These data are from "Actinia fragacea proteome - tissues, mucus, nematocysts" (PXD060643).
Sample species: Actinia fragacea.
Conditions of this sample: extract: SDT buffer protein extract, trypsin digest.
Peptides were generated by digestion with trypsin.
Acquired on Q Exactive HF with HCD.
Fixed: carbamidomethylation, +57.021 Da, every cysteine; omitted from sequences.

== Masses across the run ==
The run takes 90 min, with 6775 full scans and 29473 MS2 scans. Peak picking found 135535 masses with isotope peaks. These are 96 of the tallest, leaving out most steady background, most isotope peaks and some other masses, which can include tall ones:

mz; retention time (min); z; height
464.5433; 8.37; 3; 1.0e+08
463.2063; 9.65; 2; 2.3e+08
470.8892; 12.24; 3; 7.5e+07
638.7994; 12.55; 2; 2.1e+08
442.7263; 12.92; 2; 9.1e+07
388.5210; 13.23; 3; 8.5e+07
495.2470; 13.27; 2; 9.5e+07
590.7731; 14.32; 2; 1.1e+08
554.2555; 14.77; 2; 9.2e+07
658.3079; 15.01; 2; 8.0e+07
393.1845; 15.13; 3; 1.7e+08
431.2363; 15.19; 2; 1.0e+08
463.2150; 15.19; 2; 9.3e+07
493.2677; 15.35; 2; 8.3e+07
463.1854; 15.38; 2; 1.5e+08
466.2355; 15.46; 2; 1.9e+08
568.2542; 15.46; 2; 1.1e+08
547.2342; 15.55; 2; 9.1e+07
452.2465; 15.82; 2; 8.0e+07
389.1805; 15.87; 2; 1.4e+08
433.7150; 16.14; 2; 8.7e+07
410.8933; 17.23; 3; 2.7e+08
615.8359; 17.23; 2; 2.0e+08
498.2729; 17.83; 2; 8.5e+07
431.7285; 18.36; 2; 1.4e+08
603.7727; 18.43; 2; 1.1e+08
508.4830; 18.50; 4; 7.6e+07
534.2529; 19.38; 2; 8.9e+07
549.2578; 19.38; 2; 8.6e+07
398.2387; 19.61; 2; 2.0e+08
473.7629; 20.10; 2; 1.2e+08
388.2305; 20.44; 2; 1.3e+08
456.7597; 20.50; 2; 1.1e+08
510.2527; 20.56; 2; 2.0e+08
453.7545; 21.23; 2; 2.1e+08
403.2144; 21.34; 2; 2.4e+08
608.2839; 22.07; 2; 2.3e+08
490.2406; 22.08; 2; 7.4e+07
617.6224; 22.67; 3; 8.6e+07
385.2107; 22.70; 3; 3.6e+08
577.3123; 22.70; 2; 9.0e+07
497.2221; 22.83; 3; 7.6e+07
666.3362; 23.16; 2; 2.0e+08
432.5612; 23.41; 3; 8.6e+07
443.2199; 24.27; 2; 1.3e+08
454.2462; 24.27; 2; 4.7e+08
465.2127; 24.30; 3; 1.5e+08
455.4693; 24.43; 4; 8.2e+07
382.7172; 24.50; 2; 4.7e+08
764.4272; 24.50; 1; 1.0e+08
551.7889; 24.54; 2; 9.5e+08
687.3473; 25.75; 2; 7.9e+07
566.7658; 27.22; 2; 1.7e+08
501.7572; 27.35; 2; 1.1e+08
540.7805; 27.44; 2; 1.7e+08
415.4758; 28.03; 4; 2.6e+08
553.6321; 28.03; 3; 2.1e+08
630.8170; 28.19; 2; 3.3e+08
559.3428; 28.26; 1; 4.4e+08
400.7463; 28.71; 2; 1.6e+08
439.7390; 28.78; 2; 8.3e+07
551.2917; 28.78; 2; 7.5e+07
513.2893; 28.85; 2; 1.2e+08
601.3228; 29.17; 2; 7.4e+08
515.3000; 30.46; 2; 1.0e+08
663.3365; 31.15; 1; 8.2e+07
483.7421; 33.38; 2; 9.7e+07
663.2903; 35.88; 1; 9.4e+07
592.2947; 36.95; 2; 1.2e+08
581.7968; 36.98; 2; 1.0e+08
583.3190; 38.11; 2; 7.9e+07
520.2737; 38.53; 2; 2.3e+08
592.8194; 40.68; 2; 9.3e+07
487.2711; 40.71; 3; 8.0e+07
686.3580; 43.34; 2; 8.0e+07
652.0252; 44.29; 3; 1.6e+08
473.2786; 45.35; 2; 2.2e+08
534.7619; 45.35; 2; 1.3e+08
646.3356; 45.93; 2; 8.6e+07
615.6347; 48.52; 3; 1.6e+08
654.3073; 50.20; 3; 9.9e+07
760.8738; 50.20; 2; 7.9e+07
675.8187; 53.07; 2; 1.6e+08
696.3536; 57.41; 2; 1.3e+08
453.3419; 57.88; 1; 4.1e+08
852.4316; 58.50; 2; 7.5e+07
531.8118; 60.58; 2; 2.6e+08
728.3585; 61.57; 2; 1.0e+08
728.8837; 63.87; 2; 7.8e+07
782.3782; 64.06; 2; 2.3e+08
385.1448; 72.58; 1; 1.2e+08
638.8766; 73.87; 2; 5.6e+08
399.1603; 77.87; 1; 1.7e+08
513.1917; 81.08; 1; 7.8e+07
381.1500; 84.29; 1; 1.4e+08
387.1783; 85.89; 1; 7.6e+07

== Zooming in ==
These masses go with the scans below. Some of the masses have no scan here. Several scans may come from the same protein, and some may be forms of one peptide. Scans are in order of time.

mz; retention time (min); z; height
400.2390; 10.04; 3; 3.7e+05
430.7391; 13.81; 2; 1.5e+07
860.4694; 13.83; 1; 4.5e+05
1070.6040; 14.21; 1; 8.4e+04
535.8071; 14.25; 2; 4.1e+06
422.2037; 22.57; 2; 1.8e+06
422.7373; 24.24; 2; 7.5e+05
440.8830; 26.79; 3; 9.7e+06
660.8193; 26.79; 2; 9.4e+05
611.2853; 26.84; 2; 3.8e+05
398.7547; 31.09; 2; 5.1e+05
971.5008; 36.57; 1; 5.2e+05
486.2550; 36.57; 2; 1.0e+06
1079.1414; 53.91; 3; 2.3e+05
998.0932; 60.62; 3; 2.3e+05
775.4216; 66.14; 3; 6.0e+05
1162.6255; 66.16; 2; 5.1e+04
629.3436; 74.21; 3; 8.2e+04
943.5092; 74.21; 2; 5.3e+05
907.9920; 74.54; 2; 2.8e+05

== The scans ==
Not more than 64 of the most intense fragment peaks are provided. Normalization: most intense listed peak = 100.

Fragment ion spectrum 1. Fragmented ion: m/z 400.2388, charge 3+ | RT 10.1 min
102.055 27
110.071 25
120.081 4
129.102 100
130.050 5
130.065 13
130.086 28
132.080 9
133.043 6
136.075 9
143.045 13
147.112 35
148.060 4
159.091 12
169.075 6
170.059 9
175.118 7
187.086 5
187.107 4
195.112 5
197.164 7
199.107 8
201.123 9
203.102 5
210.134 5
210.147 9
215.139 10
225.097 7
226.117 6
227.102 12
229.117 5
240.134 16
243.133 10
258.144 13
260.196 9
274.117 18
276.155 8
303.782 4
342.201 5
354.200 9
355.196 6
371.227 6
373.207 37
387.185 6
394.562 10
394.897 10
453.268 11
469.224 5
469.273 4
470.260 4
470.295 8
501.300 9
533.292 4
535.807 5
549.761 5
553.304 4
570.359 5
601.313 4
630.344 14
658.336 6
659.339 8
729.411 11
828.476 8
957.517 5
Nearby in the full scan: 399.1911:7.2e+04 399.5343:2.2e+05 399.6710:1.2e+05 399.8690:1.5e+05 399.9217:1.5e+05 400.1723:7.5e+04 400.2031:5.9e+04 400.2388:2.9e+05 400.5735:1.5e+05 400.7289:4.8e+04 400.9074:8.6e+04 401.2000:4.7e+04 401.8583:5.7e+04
Peptide: KIEVVEKPEK
Estimated confidence: 99%
From: peptidylprolyl isomerase (LOC116294251, A0A6P8HPY9, Actinia tenebrosa)
What each peak is:
102.055 27 imm. E
110.071 25 none
120.081 4 none
129.102 100 y(1)-H2O
130.050 5 none
130.065 13 none
130.086 28 y(1)-NH3
132.080 9 none
133.043 6 none
136.075 9 none
143.045 13 none
147.112 35 y(1)
148.060 4 none
159.091 12 none
169.075 6 none
170.059 9 none
175.118 7 none
187.086 5 none
187.107 4 y(3)++
195.112 5 none
197.164 7 none
199.107 8 none
201.123 9 none
203.102 5 none
210.134 5 none
210.147 9 none
215.139 10 none
225.097 7 none
226.117 6 none
227.102 12 none
229.117 5 none
240.134 16 none
243.133 10 none
258.144 13 y(2)-H2O
260.196 9 none
274.117 18 none
276.155 8 y(2)
303.782 4 none
342.201 5 int. IEV
354.200 9 b(3)-NH3
355.196 6 y(3)-H2O
371.227 6 b(3)
373.207 37 y(3)
387.185 6 none
394.562 10 p-NH3+++
394.897 10 p-NH3+++ isotope
453.268 11 b(4)-NH3
469.224 5 none
469.273 4 none
470.260 4 y(8)-H2O++
470.295 8 b(4)
501.300 9 y(4)
533.292 4 none
535.807 5 y(9)++
549.761 5 none
553.304 4 none
570.359 5 none
601.313 4 none
630.344 14 y(5)
658.336 6 none
659.339 8 none
729.411 11 y(6)
828.476 8 y(7)
957.517 5 y(8)

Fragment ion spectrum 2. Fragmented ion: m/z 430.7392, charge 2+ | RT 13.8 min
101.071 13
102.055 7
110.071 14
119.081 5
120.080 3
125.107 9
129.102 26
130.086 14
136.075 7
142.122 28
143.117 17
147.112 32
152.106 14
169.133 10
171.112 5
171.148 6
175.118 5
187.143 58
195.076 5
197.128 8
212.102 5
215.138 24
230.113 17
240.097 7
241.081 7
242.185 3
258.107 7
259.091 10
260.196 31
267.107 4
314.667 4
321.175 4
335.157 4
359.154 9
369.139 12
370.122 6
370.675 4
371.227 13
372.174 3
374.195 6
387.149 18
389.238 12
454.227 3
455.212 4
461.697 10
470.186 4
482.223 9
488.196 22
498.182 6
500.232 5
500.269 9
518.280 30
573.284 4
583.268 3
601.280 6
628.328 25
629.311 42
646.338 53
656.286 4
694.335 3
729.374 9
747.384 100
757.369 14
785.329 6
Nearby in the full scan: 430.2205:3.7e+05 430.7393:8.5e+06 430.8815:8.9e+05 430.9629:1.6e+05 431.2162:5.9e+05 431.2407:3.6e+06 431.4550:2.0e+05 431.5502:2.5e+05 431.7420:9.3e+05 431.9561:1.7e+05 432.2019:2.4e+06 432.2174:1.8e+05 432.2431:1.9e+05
Peptide: LTQEEIK
Estimated confidence: 99%
From: peptidylprolyl isomerase (LOC116294251, A0A6P8HPY9, Actinia tenebrosa)
What each peak is:
101.071 13 imm. Q
102.055 7 imm. E
110.071 14 none
119.081 5 none
120.080 3 none
125.107 9 none
129.102 26 y(1)-H2O
130.086 14 y(1)-NH3
136.075 7 none
142.122 28 none
143.117 17 none
147.112 32 y(1)
152.106 14 none
169.133 10 none
171.112 5 none
171.148 6 none
175.118 5 none
187.143 58 a(2)
195.076 5 none
197.128 8 b(2)-H2O
212.102 5 int. TQ-H2O
215.138 24 b(2)
230.113 17 int. TQ
240.097 7 int. QE-H2O
241.081 7 int. EE-H2O
242.185 3 y(2)-H2O
258.107 7 int. QE
259.091 10 int. EE
260.196 31 y(2)
267.107 4 none
314.667 4 y(5)-H2O++
321.175 4 none
335.157 4 none
359.154 9 int. TQE
369.139 12 int. QEE-H2O
370.122 6 none
370.675 4 none
371.227 13 y(3)-H2O
372.174 3 int. EEI
374.195 6 y(6)++
387.149 18 int. QEE
389.238 12 y(3)
454.227 3 b(4)-H2O
455.212 4 b(4)-NH3
461.697 10 none
470.186 4 none
482.223 9 none
488.196 22 int. TQEE
498.182 6 none
500.232 5 int. QEEI
500.269 9 y(4)-H2O
518.280 30 y(4)
573.284 4 a(5)
583.268 3 b(5)-H2O
601.280 6 b(5)
628.328 25 y(5)-H2O
629.311 42 y(5)-NH3
646.338 53 y(5)
656.286 4 none
694.335 3 none
729.374 9 y(6)-H2O
747.384 100 y(6)
757.369 14 none
785.329 6 none

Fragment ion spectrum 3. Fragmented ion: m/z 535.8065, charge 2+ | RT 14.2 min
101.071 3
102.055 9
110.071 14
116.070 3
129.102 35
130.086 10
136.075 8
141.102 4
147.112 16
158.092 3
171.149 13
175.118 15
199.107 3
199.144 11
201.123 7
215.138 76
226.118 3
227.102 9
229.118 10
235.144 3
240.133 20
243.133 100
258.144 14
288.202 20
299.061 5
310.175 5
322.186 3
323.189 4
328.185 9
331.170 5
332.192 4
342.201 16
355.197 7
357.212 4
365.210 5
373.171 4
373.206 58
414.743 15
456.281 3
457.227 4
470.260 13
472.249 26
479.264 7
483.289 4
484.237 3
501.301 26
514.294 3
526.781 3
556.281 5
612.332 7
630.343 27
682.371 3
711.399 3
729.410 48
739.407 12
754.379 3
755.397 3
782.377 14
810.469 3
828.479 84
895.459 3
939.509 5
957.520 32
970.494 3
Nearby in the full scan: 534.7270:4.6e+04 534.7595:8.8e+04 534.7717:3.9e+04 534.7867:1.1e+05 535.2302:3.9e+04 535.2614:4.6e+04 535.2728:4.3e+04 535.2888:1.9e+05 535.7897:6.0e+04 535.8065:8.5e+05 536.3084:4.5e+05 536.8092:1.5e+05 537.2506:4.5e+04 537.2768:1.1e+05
Against scan 1, the neutral mass is about 128.10 Da lighter. Recurring here: scan 1's y(1), y(3), y(4), y(5), y(6), y(7) and y(8). Moved by the same mass: that scan's b(3) to 243.13 (b(2) here), b(4) to 342.20 (b(3) here).
Peptide: IEVVEKPEK
Estimated confidence: 99%
From: peptidylprolyl isomerase (LOC116294251, A0A6P8HPY9, Actinia tenebrosa)
What each peak is:
101.071 3 none
102.055 9 imm. E
110.071 14 none
116.070 3 none
129.102 35 y(1)-H2O
130.086 10 y(1)-NH3
136.075 8 none
141.102 4 none
147.112 16 y(1)
158.092 3 none
171.149 13 int. VV-CO
175.118 15 none
199.107 3 int. PE-CO
199.144 11 int. VV
201.123 7 int. EV-CO
215.138 76 a(2)
226.118 3 none
227.102 9 int. PE
229.118 10 int. EV
235.144 3 none
240.133 20 none
243.133 100 b(2)
258.144 14 y(2)-H2O
288.202 20 none
299.061 5 none
310.175 5 int. EVV-H2O
322.186 3 none
323.189 4 none
328.185 9 int. EVV
331.170 5 none
332.192 4 none
342.201 16 b(3)
355.197 7 y(3)-H2O
357.212 4 int. VEK
365.210 5 y(6)++
373.171 4 none
373.206 58 y(3)
414.743 15 y(7)++
456.281 3 int. VVEK
457.227 4 int. EVVE
470.260 13 y(8)-H2O++
472.249 26 none
479.264 7 y(8)++
483.289 4 y(4)-H2O
484.237 3 int. EKPE
501.301 26 y(4)
514.294 3 none
526.781 3 none
556.281 5 none
612.332 7 y(5)-H2O
630.343 27 y(5)
682.371 3 none
711.399 3 y(6)-H2O
729.410 48 y(6)
739.407 12 none
754.379 3 none
755.397 3 none
782.377 14 none
810.469 3 y(7)-H2O
828.479 84 y(7)
895.459 3 none
939.509 5 y(8)-H2O
957.520 32 y(8)
970.494 3 none

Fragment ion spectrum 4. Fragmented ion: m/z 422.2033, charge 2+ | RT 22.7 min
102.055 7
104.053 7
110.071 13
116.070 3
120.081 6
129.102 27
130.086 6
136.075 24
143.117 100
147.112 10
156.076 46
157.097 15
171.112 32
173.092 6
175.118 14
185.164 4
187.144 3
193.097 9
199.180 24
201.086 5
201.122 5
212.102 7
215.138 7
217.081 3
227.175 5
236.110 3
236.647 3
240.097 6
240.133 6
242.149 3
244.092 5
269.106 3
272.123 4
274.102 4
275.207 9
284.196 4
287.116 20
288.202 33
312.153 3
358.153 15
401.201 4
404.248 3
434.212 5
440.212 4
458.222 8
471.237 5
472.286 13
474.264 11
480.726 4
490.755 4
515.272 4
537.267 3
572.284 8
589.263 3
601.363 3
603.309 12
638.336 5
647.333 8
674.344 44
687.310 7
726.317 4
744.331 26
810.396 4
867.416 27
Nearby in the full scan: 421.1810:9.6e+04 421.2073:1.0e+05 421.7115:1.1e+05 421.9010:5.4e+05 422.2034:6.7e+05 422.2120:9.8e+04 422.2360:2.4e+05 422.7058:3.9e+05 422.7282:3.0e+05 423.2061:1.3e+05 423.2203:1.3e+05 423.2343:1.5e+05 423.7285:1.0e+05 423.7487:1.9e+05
Peptide: VGDTLAMH
Estimated confidence: 99%
From: peptidylprolyl isomerase (LOC116294251, A0A6P8HPY9, Actinia tenebrosa)
What each peak is:
102.055 7 none
104.053 7 imm. M
110.071 13 imm. H
116.070 3 none
120.081 6 none
129.102 27 a(2)
130.086 6 none
136.075 24 none
143.117 100 none
147.112 10 none
156.076 46 y(1)
157.097 15 b(2)
171.112 32 none
173.092 6 none
175.118 14 none
185.164 4 none
187.144 3 none
193.097 9 none
199.180 24 none
201.086 5 none
201.122 5 none
212.102 7 none
215.138 7 none
217.081 3 none
227.175 5 none
236.110 3 none
236.647 3 none
240.097 6 none
240.133 6 none
242.149 3 none
244.092 5 none
269.106 3 y(2)-H2O
272.123 4 b(3)
274.102 4 int. GDT
275.207 9 none
284.196 4 none
287.116 20 y(2)
288.202 33 none
312.153 3 none
358.153 15 y(3)
401.201 4 int. DTLA
404.248 3 none
434.212 5 none
440.212 4 none
458.222 8 none
471.237 5 y(4)
472.286 13 none
474.264 11 none
480.726 4 none
490.755 4 none
515.272 4 none
537.267 3 none
572.284 8 y(5)
589.263 3 none
601.363 3 none
603.309 12 none
638.336 5 none
647.333 8 none
674.344 44 none
687.310 7 y(6)
726.317 4 y(7)-H2O
744.331 26 y(7)
810.396 4 none
867.416 27 none

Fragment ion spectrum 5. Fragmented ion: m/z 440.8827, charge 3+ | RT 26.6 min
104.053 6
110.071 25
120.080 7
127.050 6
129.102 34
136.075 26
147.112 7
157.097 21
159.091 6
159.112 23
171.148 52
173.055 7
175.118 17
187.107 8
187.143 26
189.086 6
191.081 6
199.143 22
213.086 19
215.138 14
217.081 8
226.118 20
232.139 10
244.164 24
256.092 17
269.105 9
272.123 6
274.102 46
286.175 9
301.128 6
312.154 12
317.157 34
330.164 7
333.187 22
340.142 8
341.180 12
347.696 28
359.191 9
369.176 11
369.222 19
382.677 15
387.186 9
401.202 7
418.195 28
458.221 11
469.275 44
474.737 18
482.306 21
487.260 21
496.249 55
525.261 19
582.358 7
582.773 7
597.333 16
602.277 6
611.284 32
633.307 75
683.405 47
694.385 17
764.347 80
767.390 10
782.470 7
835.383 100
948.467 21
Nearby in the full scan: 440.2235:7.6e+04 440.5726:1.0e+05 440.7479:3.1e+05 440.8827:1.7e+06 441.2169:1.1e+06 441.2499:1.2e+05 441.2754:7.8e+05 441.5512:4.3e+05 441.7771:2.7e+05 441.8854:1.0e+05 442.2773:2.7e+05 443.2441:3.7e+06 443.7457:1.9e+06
Relative to scan 4, the neutral mass is about 477.23 Da heavier. Shared peaks include that scan's b(2) and b(3). Shifted by that mass: that scan's y(1) to 633.31 (y(5) here), y(2) to 764.35 (y(6) here), y(3) to 835.38 (y(7) here), y(4) to 948.47 (y(8) here).
Peptide: VGDTLAMHYTGR
Estimated confidence: 99%
From: peptidylprolyl isomerase (LOC116294251, A0A6P8HPY9, Actinia tenebrosa)
What each peak is:
104.053 6 imm. M
110.071 25 imm. H
120.080 7 none
127.050 6 none
129.102 34 a(2)
136.075 26 imm. Y
147.112 7 none
157.097 21 b(2)
159.091 6 none
159.112 23 none
171.148 52 none
173.055 7 int. GD
175.118 17 y(1)
187.107 8 none
187.143 26 int. TL-CO
189.086 6 int. DT-CO
191.081 6 none
199.143 22 none
213.086 19 none
215.138 14 int. TL
217.081 8 int. DT
226.118 20 none
232.139 10 y(2)
244.164 24 none
256.092 17 int. GDT-H2O
269.105 9 int. MH
272.123 6 b(3)
274.102 46 int. GDT
286.175 9 int. TLA
301.128 6 int. HY
312.154 12 int. DTL-H2O
317.157 34 y(5)++
330.164 7 int. DTL
333.187 22 y(3)
340.142 8 int. AMH
341.180 12 none
347.696 28 none
359.191 9 none
369.176 11 none
369.222 19 none
382.677 15 y(6)++
387.186 9 int. GDTL
401.202 7 int. DTLA
418.195 28 y(7)++
458.221 11 none
469.275 44 none
474.737 18 y(8)++
482.306 21 none
487.260 21 none
496.249 55 y(4)
525.261 19 y(9)++
582.358 7 none
582.773 7 y(10)++
597.333 16 none
602.277 6 y(11)-H2O++
611.284 32 y(11)++
633.307 75 y(5)
683.405 47 none
694.385 17 none
764.347 80 y(6)
767.390 10 none
782.470 7 none
835.383 100 y(7)
948.467 21 y(8)

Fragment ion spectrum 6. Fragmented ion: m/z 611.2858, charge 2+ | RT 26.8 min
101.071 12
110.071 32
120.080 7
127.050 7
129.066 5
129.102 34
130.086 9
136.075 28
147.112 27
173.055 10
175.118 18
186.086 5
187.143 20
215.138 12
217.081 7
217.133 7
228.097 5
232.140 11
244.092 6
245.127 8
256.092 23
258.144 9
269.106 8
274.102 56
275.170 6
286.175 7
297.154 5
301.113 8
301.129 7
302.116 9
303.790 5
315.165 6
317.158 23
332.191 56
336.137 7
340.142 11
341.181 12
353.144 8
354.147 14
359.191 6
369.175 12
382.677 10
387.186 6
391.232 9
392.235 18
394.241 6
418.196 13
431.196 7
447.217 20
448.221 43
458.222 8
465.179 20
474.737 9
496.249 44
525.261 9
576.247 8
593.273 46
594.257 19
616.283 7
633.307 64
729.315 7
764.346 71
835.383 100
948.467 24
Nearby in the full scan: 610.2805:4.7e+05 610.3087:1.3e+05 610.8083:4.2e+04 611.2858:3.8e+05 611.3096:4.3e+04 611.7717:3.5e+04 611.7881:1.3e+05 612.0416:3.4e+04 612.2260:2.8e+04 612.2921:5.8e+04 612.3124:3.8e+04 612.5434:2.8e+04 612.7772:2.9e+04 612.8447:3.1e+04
Against scan 5, the neutral mass is about 99.07 Da lighter. The peaks in common include that scan's y(5)++, y(6), y(6)++, y(7), y(7)++, y(8), y(8)++ and y(9)++. Shifted by that mass: scan 5's b(3) to 173.06 (b(2) here).
Peptide: GDTLAMHYTGR
Estimated confidence: 99%
From: peptidylprolyl isomerase (LOC116294251, A0A6P8HPY9, Actinia tenebrosa)
What each peak is:
101.071 12 none
110.071 32 imm. H
120.080 7 none
127.050 7 none
129.066 5 none
129.102 34 none
130.086 9 none
136.075 28 imm. Y
147.112 27 none
173.055 10 b(2)
175.118 18 y(1)
186.086 5 none
187.143 20 int. TL-CO
215.138 12 int. TL
217.081 7 int. DT
217.133 7 none
228.097 5 none
232.140 11 y(2)
244.092 6 none
245.127 8 none
256.092 23 b(3)-H2O
258.144 9 none
269.106 8 int. MH
274.102 56 b(3)
275.170 6 none
286.175 7 int. TLA
297.154 5 none
301.113 8 none
301.129 7 int. HY
302.116 9 none
303.790 5 none
315.165 6 none
317.158 23 y(5)++
332.191 56 none
336.137 7 none
340.142 11 int. AMH
341.181 12 none
353.144 8 none
354.147 14 none
359.191 6 a(4)
369.175 12 b(4)-H2O
382.677 10 y(6)++
387.186 6 b(4)
391.232 9 none
392.235 18 none
394.241 6 none
418.196 13 y(7)++
431.196 7 none
447.217 20 none
448.221 43 none
458.222 8 b(5)
465.179 20 none
474.737 9 y(8)++
496.249 44 y(4)
525.261 9 y(9)++
576.247 8 none
593.273 46 none
594.257 19 none
616.283 7 y(5)-NH3
633.307 64 y(5)
729.315 7 none
764.346 71 y(6)
835.383 100 y(7)
948.467 24 y(8)

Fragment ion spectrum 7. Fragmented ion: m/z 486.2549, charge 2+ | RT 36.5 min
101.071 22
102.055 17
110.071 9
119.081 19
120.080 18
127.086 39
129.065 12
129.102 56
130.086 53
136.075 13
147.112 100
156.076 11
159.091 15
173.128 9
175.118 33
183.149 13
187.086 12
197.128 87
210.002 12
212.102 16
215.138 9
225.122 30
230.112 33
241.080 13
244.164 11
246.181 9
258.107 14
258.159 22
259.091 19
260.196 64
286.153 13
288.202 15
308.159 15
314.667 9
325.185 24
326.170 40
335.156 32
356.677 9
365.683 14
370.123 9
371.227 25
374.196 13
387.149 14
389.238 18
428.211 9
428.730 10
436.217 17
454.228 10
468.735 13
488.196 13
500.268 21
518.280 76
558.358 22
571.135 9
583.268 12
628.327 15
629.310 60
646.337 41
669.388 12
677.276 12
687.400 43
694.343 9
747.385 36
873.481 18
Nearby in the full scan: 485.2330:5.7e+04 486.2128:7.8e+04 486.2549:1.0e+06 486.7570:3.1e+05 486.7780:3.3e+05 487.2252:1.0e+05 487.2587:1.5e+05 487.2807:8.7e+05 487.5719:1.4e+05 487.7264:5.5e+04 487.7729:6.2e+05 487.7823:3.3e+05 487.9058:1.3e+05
Against scan 2, the neutral mass is about 111.03 Da heavier. Shared peaks include that scan's y(1), y(2), y(3), y(4), y(5), y(6) and y(6)++. Shifted by that mass: that scan's b(2) to 326.17 (b(3) here).
Peptide: (-17.03)-QLTQEEIK
Estimated confidence: 99%
From: peptidylprolyl isomerase (LOC116294251, A0A6P8HPY9, Actinia tenebrosa)
What each peak is:
101.071 22 imm. Q
102.055 17 imm. E
110.071 9 none
119.081 19 none
120.080 18 none
127.086 39 none
129.065 12 none
129.102 56 y(1)-H2O
130.086 53 y(1)-NH3
136.075 13 none
147.112 100 y(1)
156.076 11 none
159.091 15 none
173.128 9 none
175.118 33 none
183.149 13 none
187.086 12 none
197.128 87 a(2)
210.002 12 none
212.102 16 int. TQ-H2O
215.138 9 int. LT
225.122 30 b(2)
230.112 33 int. TQ
241.080 13 int. EE-H2O
244.164 11 none
246.181 9 none
258.107 14 int. QE
258.159 22 none
259.091 19 int. EE
260.196 64 y(2)
286.153 13 none
288.202 15 none
308.159 15 b(3)-H2O
314.667 9 y(5)-H2O++
325.185 24 none
326.170 40 b(3)
335.156 32 none
356.677 9 none
365.683 14 y(6)-NH3++
370.123 9 none
371.227 25 y(3)-H2O
374.196 13 y(6)++
387.149 14 int. QEE
389.238 18 y(3)
428.211 9 none
428.730 10 none
436.217 17 b(4)-H2O
454.228 10 b(4)
468.735 13 none
488.196 13 int. TQEE
500.268 21 y(4)-H2O
518.280 76 y(4)
558.358 22 none
571.135 9 none
583.268 12 b(5)
628.327 15 y(5)-H2O
629.310 60 y(5)-NH3
646.337 41 y(5)
669.388 12 none
677.276 12 none
687.400 43 none
694.343 9 none
747.385 36 y(6)
873.481 18 none

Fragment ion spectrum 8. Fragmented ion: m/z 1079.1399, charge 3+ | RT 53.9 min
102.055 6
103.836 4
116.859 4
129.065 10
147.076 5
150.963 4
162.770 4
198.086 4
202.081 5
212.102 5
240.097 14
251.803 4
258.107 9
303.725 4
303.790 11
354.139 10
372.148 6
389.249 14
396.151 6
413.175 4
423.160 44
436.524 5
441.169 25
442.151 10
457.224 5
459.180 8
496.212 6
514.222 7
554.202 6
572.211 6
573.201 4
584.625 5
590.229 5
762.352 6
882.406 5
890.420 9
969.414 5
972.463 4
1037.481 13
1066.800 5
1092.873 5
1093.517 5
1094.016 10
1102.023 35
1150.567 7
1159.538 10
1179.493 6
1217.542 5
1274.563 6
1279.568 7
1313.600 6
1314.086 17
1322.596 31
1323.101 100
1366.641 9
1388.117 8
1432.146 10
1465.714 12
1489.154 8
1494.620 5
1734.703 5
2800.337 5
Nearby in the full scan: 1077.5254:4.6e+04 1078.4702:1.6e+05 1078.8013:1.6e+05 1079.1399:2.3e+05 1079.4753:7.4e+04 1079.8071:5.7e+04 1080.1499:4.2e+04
Peptide: EQNSMPNDDP(+15.99)ASHDTIVSEIFQEEDKNK picked at isotope +2
Estimated confidence: 65%
Other contenders: EQNSMPNDDPASH(+15.99)DTIVSEIFQEEDKNK picked at isotope +2 (prob. 25%)
From: peptidylprolyl isomerase (LOC116294251, A0A6P8HPY9, Actinia tenebrosa)
What each peak is (first sequence):
102.055 6 a(1)
103.836 4 none
116.859 4 none
129.065 10 none
147.076 5 none
150.963 4 none
162.770 4 none
198.086 4 none
202.081 5 int. NS
212.102 5 int. PN
240.097 14 b(2)-H2O
251.803 4 none
258.107 9 b(2)
303.725 4 none
303.790 11 none
354.139 10 b(3)-H2O
372.148 6 b(3)
389.249 14 y(3)
396.151 6 none
413.175 4 none
423.160 44 none
436.524 5 none
441.169 25 b(4)-H2O
442.151 10 b(4)-NH3
457.224 5 none
459.180 8 b(4)
496.212 6 none
514.222 7 none
554.202 6 none
572.211 6 b(5)-H2O
573.201 4 none
584.625 5 none
590.229 5 none
762.352 6 y(6)
882.406 5 none
890.420 9 y(7)
969.414 5 none
972.463 4 none
1037.481 13 y(8)
1066.800 5 none
1092.873 5 none
1093.517 5 y(19)-NH3++
1094.016 10 y(19)-NH3++ isotope
1102.023 35 y(19)++
1150.567 7 y(9)
1159.538 10 y(20)++
1179.493 6 none
1217.542 5 none
1274.563 6 none
1279.568 7 none
1313.600 6 y(23)-H2O++
1314.086 17 y(23)-NH3++
1322.596 31 y(23)++
1323.101 100 y(23)++ isotope
1366.641 9 y(11)
1388.117 8 y(24)++
1432.146 10 none
1465.714 12 y(12)
1489.154 8 none
1494.620 5 none
1734.703 5 none
2800.337 5 none

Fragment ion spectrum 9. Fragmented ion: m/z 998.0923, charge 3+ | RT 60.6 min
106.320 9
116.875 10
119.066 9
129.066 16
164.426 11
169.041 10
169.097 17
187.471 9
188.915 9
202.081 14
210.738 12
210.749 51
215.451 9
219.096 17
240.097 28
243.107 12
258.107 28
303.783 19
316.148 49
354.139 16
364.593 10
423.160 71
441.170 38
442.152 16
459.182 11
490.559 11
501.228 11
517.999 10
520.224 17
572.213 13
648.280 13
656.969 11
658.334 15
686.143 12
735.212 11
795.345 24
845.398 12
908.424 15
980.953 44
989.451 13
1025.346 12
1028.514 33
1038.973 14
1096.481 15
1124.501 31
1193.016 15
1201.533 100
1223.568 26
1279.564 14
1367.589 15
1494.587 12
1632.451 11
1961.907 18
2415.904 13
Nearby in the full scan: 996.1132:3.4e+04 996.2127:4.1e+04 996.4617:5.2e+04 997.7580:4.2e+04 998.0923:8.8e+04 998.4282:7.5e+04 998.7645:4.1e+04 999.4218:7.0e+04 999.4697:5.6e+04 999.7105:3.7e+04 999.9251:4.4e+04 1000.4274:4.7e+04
Peptide: EQNSMPNDDP(+15.99)ASHDTIVSEIFQEEDK picked at isotope +1
Estimated confidence: 85%
Other contenders: anything else (prob. 15%)
From: peptidylprolyl isomerase (LOC116294251, A0A6P8HPY9, Actinia tenebrosa)
What each peak is:
106.320 9 none
116.875 10 none
119.066 9 none
129.066 16 none
164.426 11 none
169.041 10 none
169.097 17 none
187.471 9 none
188.915 9 none
202.081 14 int. NS
210.738 12 none
210.749 51 none
215.451 9 none
219.096 17 none
240.097 28 b(2)-H2O
243.107 12 int. QN
258.107 28 b(2)
303.783 19 none
316.148 49 int. VSE
354.139 16 b(3)-H2O
364.593 10 none
423.160 71 none
441.170 38 b(4)-H2O
442.152 16 b(4)-NH3
459.182 11 b(4)
490.559 11 none
501.228 11 none
517.999 10 none
520.224 17 y(4)
572.213 13 b(5)-H2O
648.280 13 y(5)
656.969 11 none
658.334 15 none
686.143 12 none
735.212 11 none
795.345 24 y(6)
845.398 12 y(14)++
908.424 15 y(7)
980.953 44 y(17)++
989.451 13 none
1025.346 12 none
1028.514 33 none
1038.973 14 none
1096.481 15 none
1124.501 31 y(9)
1193.016 15 y(21)-NH3++
1201.533 100 y(21)++
1223.568 26 y(10)
1279.564 14 none
1367.589 15 y(24)++
1494.587 12 none
1632.451 11 none
1961.907 18 none
2415.904 13 none

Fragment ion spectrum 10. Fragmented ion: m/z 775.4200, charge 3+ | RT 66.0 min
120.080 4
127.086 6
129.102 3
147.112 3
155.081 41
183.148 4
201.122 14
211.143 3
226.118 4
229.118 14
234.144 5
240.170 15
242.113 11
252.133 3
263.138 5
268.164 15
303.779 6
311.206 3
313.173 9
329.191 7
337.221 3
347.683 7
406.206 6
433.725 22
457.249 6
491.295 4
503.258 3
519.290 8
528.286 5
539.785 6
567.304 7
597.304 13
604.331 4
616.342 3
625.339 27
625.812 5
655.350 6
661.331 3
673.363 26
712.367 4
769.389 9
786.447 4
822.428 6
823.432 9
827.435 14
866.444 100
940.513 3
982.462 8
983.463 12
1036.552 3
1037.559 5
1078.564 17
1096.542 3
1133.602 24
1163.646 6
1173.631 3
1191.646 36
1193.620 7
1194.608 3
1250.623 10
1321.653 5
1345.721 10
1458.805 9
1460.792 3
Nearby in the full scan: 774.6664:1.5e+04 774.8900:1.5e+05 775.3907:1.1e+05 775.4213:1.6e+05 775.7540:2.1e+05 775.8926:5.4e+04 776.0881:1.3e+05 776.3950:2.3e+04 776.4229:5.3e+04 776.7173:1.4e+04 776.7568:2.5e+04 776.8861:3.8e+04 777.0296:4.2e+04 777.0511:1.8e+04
Peptide: GPPGPPGLPGPPGLPGLPGSPAGAPGR
Estimated confidence: 98%
From: Collagen alpha-1(IX) chain-like (LOC116296641, A0A6P8I6A9, Actinia tenebrosa)
What each peak is:
120.080 4 none
127.086 6 a(2)
129.102 3 none
147.112 3 none
155.081 41 b(2)
183.148 4 int. LP-CO
201.122 14 none
211.143 3 int. LP
226.118 4 int. PAG
229.118 14 none
234.144 5 none
240.170 15 none
242.113 11 int. PGS
252.133 3 b(3)
263.138 5 none
268.164 15 int. PGL
303.779 6 none
311.206 3 none
313.173 9 y(7)++
329.191 7 y(3)
337.221 3 none
347.683 7 y(8)-H2O++
406.206 6 b(5)
433.725 22 y(10)++
457.249 6 y(5)
491.295 4 none
503.258 3 b(6)
519.290 8 int. PGPPGL
528.286 5 y(6)
539.785 6 none
567.304 7 y(13)++
597.304 13 none
604.331 4 none
616.342 3 none
625.339 27 y(7)
625.812 5 none
655.350 6 b(8)-H2O
661.331 3 none
673.363 26 b(8)
712.367 4 y(8)
769.389 9 y(9)
786.447 4 none
822.428 6 none
823.432 9 none
827.435 14 b(10)
866.444 100 y(10)
940.513 3 none
982.462 8 none
983.463 12 none
1036.552 3 y(12)
1037.559 5 none
1078.564 17 b(13)
1096.542 3 none
1133.602 24 y(13)
1163.646 6 a(14)
1173.631 3 b(14)-H2O
1191.646 36 b(14)
1193.620 7 none
1194.608 3 none
1250.623 10 none
1321.653 5 none
1345.721 10 b(16)
1458.805 9 b(17)
1460.792 3 none

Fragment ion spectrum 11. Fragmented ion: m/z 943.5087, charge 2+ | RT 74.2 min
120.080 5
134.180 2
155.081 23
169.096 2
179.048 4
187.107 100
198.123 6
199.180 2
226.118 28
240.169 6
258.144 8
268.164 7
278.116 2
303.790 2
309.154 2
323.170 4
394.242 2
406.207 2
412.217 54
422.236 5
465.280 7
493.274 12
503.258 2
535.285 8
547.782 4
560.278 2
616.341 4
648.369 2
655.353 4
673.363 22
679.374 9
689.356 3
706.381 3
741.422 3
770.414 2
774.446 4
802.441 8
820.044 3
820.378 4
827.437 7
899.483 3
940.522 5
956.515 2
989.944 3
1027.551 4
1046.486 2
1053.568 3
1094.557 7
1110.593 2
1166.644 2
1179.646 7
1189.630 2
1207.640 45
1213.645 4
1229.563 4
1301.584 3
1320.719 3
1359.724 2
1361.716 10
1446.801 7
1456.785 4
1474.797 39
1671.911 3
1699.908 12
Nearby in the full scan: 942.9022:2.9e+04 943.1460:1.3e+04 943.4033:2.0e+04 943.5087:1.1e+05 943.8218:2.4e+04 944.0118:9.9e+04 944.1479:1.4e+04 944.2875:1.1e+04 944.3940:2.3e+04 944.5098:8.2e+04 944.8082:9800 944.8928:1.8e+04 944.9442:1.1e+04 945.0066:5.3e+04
Compared with scan 10, this peptide measures about 438.24 Da lighter. The peaks in common include scan 10's b(2), b(5), b(6), b(8) and b(10). Shifted by that mass: scan 10's y(7) to 187.11 (y(2) here).
Peptide: GPPGPPGLPGPPGLPGLPGSPA
Estimated confidence: 85%
Other contenders: anything else (prob. 15%)
From: Collagen alpha-1(IX) chain-like (LOC116296641, A0A6P8I6A9, Actinia tenebrosa)
What each peak is:
120.080 5 none
134.180 2 none
155.081 23 b(2)
169.096 2 y(2)-H2O
179.048 4 none
187.107 100 y(2)
198.123 6 none
199.180 2 none
226.118 28 none
240.169 6 none
258.144 8 none
268.164 7 int. PGL
278.116 2 none
303.790 2 none
309.154 2 b(4)
323.170 4 none
394.242 2 none
406.207 2 b(5)
412.217 54 none
422.236 5 int. PGLPG
465.280 7 none
493.274 12 none
503.258 2 b(6)
535.285 8 none
547.782 4 none
560.278 2 b(7)
616.341 4 none
648.369 2 none
655.353 4 b(8)-H2O
673.363 22 b(8)
679.374 9 none
689.356 3 none
706.381 3 none
741.422 3 none
770.414 2 b(9)
774.446 4 none
802.441 8 none
820.044 3 none
820.378 4 none
827.437 7 b(10)
899.483 3 none
940.522 5 none
956.515 2 none
989.944 3 none
1027.551 4 none
1046.486 2 none
1053.568 3 none
1094.557 7 none
1110.593 2 none
1166.644 2 none
1179.646 7 none
1189.630 2 none
1207.640 45 none
1213.645 4 y(14)
1229.563 4 none
1301.584 3 none
1320.719 3 none
1359.724 2 none
1361.716 10 none
1446.801 7 none
1456.785 4 none
1474.797 39 none
1671.911 3 a(20)
1699.908 12 b(20)

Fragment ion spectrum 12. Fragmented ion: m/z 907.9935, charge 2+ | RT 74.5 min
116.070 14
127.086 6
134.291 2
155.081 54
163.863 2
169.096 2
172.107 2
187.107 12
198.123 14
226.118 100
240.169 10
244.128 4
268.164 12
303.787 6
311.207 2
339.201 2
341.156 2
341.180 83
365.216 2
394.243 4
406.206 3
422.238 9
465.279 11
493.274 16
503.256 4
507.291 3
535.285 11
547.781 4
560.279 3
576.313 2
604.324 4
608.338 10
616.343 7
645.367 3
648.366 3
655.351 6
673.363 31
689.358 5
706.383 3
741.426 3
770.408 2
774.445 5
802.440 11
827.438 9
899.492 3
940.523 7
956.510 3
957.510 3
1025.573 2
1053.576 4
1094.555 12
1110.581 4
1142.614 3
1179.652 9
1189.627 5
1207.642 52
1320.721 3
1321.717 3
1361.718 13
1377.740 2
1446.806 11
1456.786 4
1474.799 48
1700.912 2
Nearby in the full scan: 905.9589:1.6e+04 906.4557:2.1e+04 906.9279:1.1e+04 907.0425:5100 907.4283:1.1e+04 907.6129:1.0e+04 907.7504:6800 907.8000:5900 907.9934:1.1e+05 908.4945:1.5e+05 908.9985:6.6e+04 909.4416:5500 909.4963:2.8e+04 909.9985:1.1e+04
Compared with scan 11, the neutral mass is about 71.03 Da lighter. Shared peaks include scan 11's b(2), b(5), b(6), b(7), b(8), b(9) and b(10). Shifted by that mass: scan 11's y(14) to 1142.61 (y(13) here).
Peptide: GPPGPPGLPGPPGLPGLPGSP
Estimated confidence: 70%
Other contenders: anything else (prob. 30%)
From: Collagen alpha-1(IX) chain-like (LOC116296641, A0A6P8I6A9, Actinia tenebrosa), if the peptide is right
What each peak is:
116.070 14 y(1)
127.086 6 a(2)
134.291 2 none
155.081 54 b(2)
163.863 2 none
169.096 2 none
172.107 2 none
187.107 12 none
198.123 14 none
226.118 100 none
240.169 10 none
244.128 4 none
268.164 12 none
303.787 6 none
311.207 2 none
339.201 2 none
341.156 2 none
341.180 83 none
365.216 2 none
394.243 4 none
406.206 3 b(5)
422.238 9 none
465.279 11 none
493.274 16 none
503.256 4 b(6)
507.291 3 none
535.285 11 none
547.781 4 none
560.279 3 b(7)
576.313 2 none
604.324 4 none
608.338 10 none
616.343 7 none
645.367 3 a(8)
648.366 3 none
655.351 6 b(8)-H2O
673.363 31 b(8)
689.358 5 none
706.383 3 none
741.426 3 none
770.408 2 b(9)
774.445 5 none
802.440 11 none
827.438 9 b(10)
899.492 3 none
940.523 7 none
956.510 3 none
957.510 3 none
1025.573 2 none
1053.576 4 none
1094.555 12 none
1110.581 4 none
1142.614 3 y(13)
1179.652 9 none
1189.627 5 none
1207.642 52 none
1320.721 3 none
1321.717 3 none
1361.718 13 none
1377.740 2 none
1446.806 11 none
1456.786 4 none
1474.799 48 none
1700.912 2 none

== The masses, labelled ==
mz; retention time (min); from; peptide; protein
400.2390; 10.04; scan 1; KIEVVEKPEK; peptidylprolyl isomerase (A0A6P8HPY9)
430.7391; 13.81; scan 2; LTQEEIK; peptidylprolyl isomerase (A0A6P8HPY9)
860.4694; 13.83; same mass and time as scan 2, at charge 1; LTQEEIK; peptidylprolyl isomerase (A0A6P8HPY9)
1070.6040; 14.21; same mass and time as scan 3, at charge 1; IEVVEKPEK; peptidylprolyl isomerase (A0A6P8HPY9)
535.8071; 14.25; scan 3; IEVVEKPEK; peptidylprolyl isomerase (A0A6P8HPY9)
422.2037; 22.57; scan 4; VGDTLAMH; peptidylprolyl isomerase (A0A6P8HPY9)
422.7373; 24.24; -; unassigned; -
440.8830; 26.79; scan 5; VGDTLAMHYTGR; peptidylprolyl isomerase (A0A6P8HPY9)
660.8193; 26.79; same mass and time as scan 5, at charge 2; VGDTLAMHYTGR; peptidylprolyl isomerase (A0A6P8HPY9)
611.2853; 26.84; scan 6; GDTLAMHYTGR; peptidylprolyl isomerase (A0A6P8HPY9)
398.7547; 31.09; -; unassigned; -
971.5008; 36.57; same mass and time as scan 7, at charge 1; (-17.03)-QLTQEEIK; peptidylprolyl isomerase (A0A6P8HPY9)
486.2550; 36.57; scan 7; (-17.03)-QLTQEEIK; peptidylprolyl isomerase (A0A6P8HPY9)
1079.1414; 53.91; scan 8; EQNSMPNDDP(+15.99)ASHDTIVSEIFQEEDKNK picked at isotope +2 (site uncertain); peptidylprolyl isomerase (A0A6P8HPY9)
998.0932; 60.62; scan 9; EQNSMPNDDP(+15.99)ASHDTIVSEIFQEEDK picked at isotope +1; peptidylprolyl isomerase (A0A6P8HPY9)
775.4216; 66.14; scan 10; GPPGPPGLPGPPGLPGLPGSPAGAPGR; Collagen alpha-1(IX) chain-like (A0A6P8I6A9)
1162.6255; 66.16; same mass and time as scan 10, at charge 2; GPPGPPGLPGPPGLPGLPGSPAGAPGR; Collagen alpha-1(IX) chain-like (A0A6P8I6A9)
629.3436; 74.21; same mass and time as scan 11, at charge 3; GPPGPPGLPGPPGLPGLPGSPA; Collagen alpha-1(IX) chain-like (A0A6P8I6A9)
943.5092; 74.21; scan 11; GPPGPPGLPGPPGLPGLPGSPA; Collagen alpha-1(IX) chain-like (A0A6P8I6A9)
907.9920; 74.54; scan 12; GPPGPPGLPGPPGLPGLPGSP (uncertain); Collagen alpha-1(IX) chain-like (A0A6P8I6A9), if the peptide is right

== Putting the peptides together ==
- Scans 1, 2, 3, 4, 5, 6, 7, 8 and 9: 9 peptides of peptidylprolyl isomerase (LOC116294251, A0A6P8HPY9, Actinia tenebrosa). These scans cover residues 27-36, 43-54, 152-159 and 164-191 of its 208 residues.
- Scans 10 and 11: 2 peptides of Collagen alpha-1(IX) chain-like (LOC116296641, A0A6P8I6A9, Actinia tenebrosa). These scans cover residues 338-364 of its 431 residues. Scan 12 may belong here too.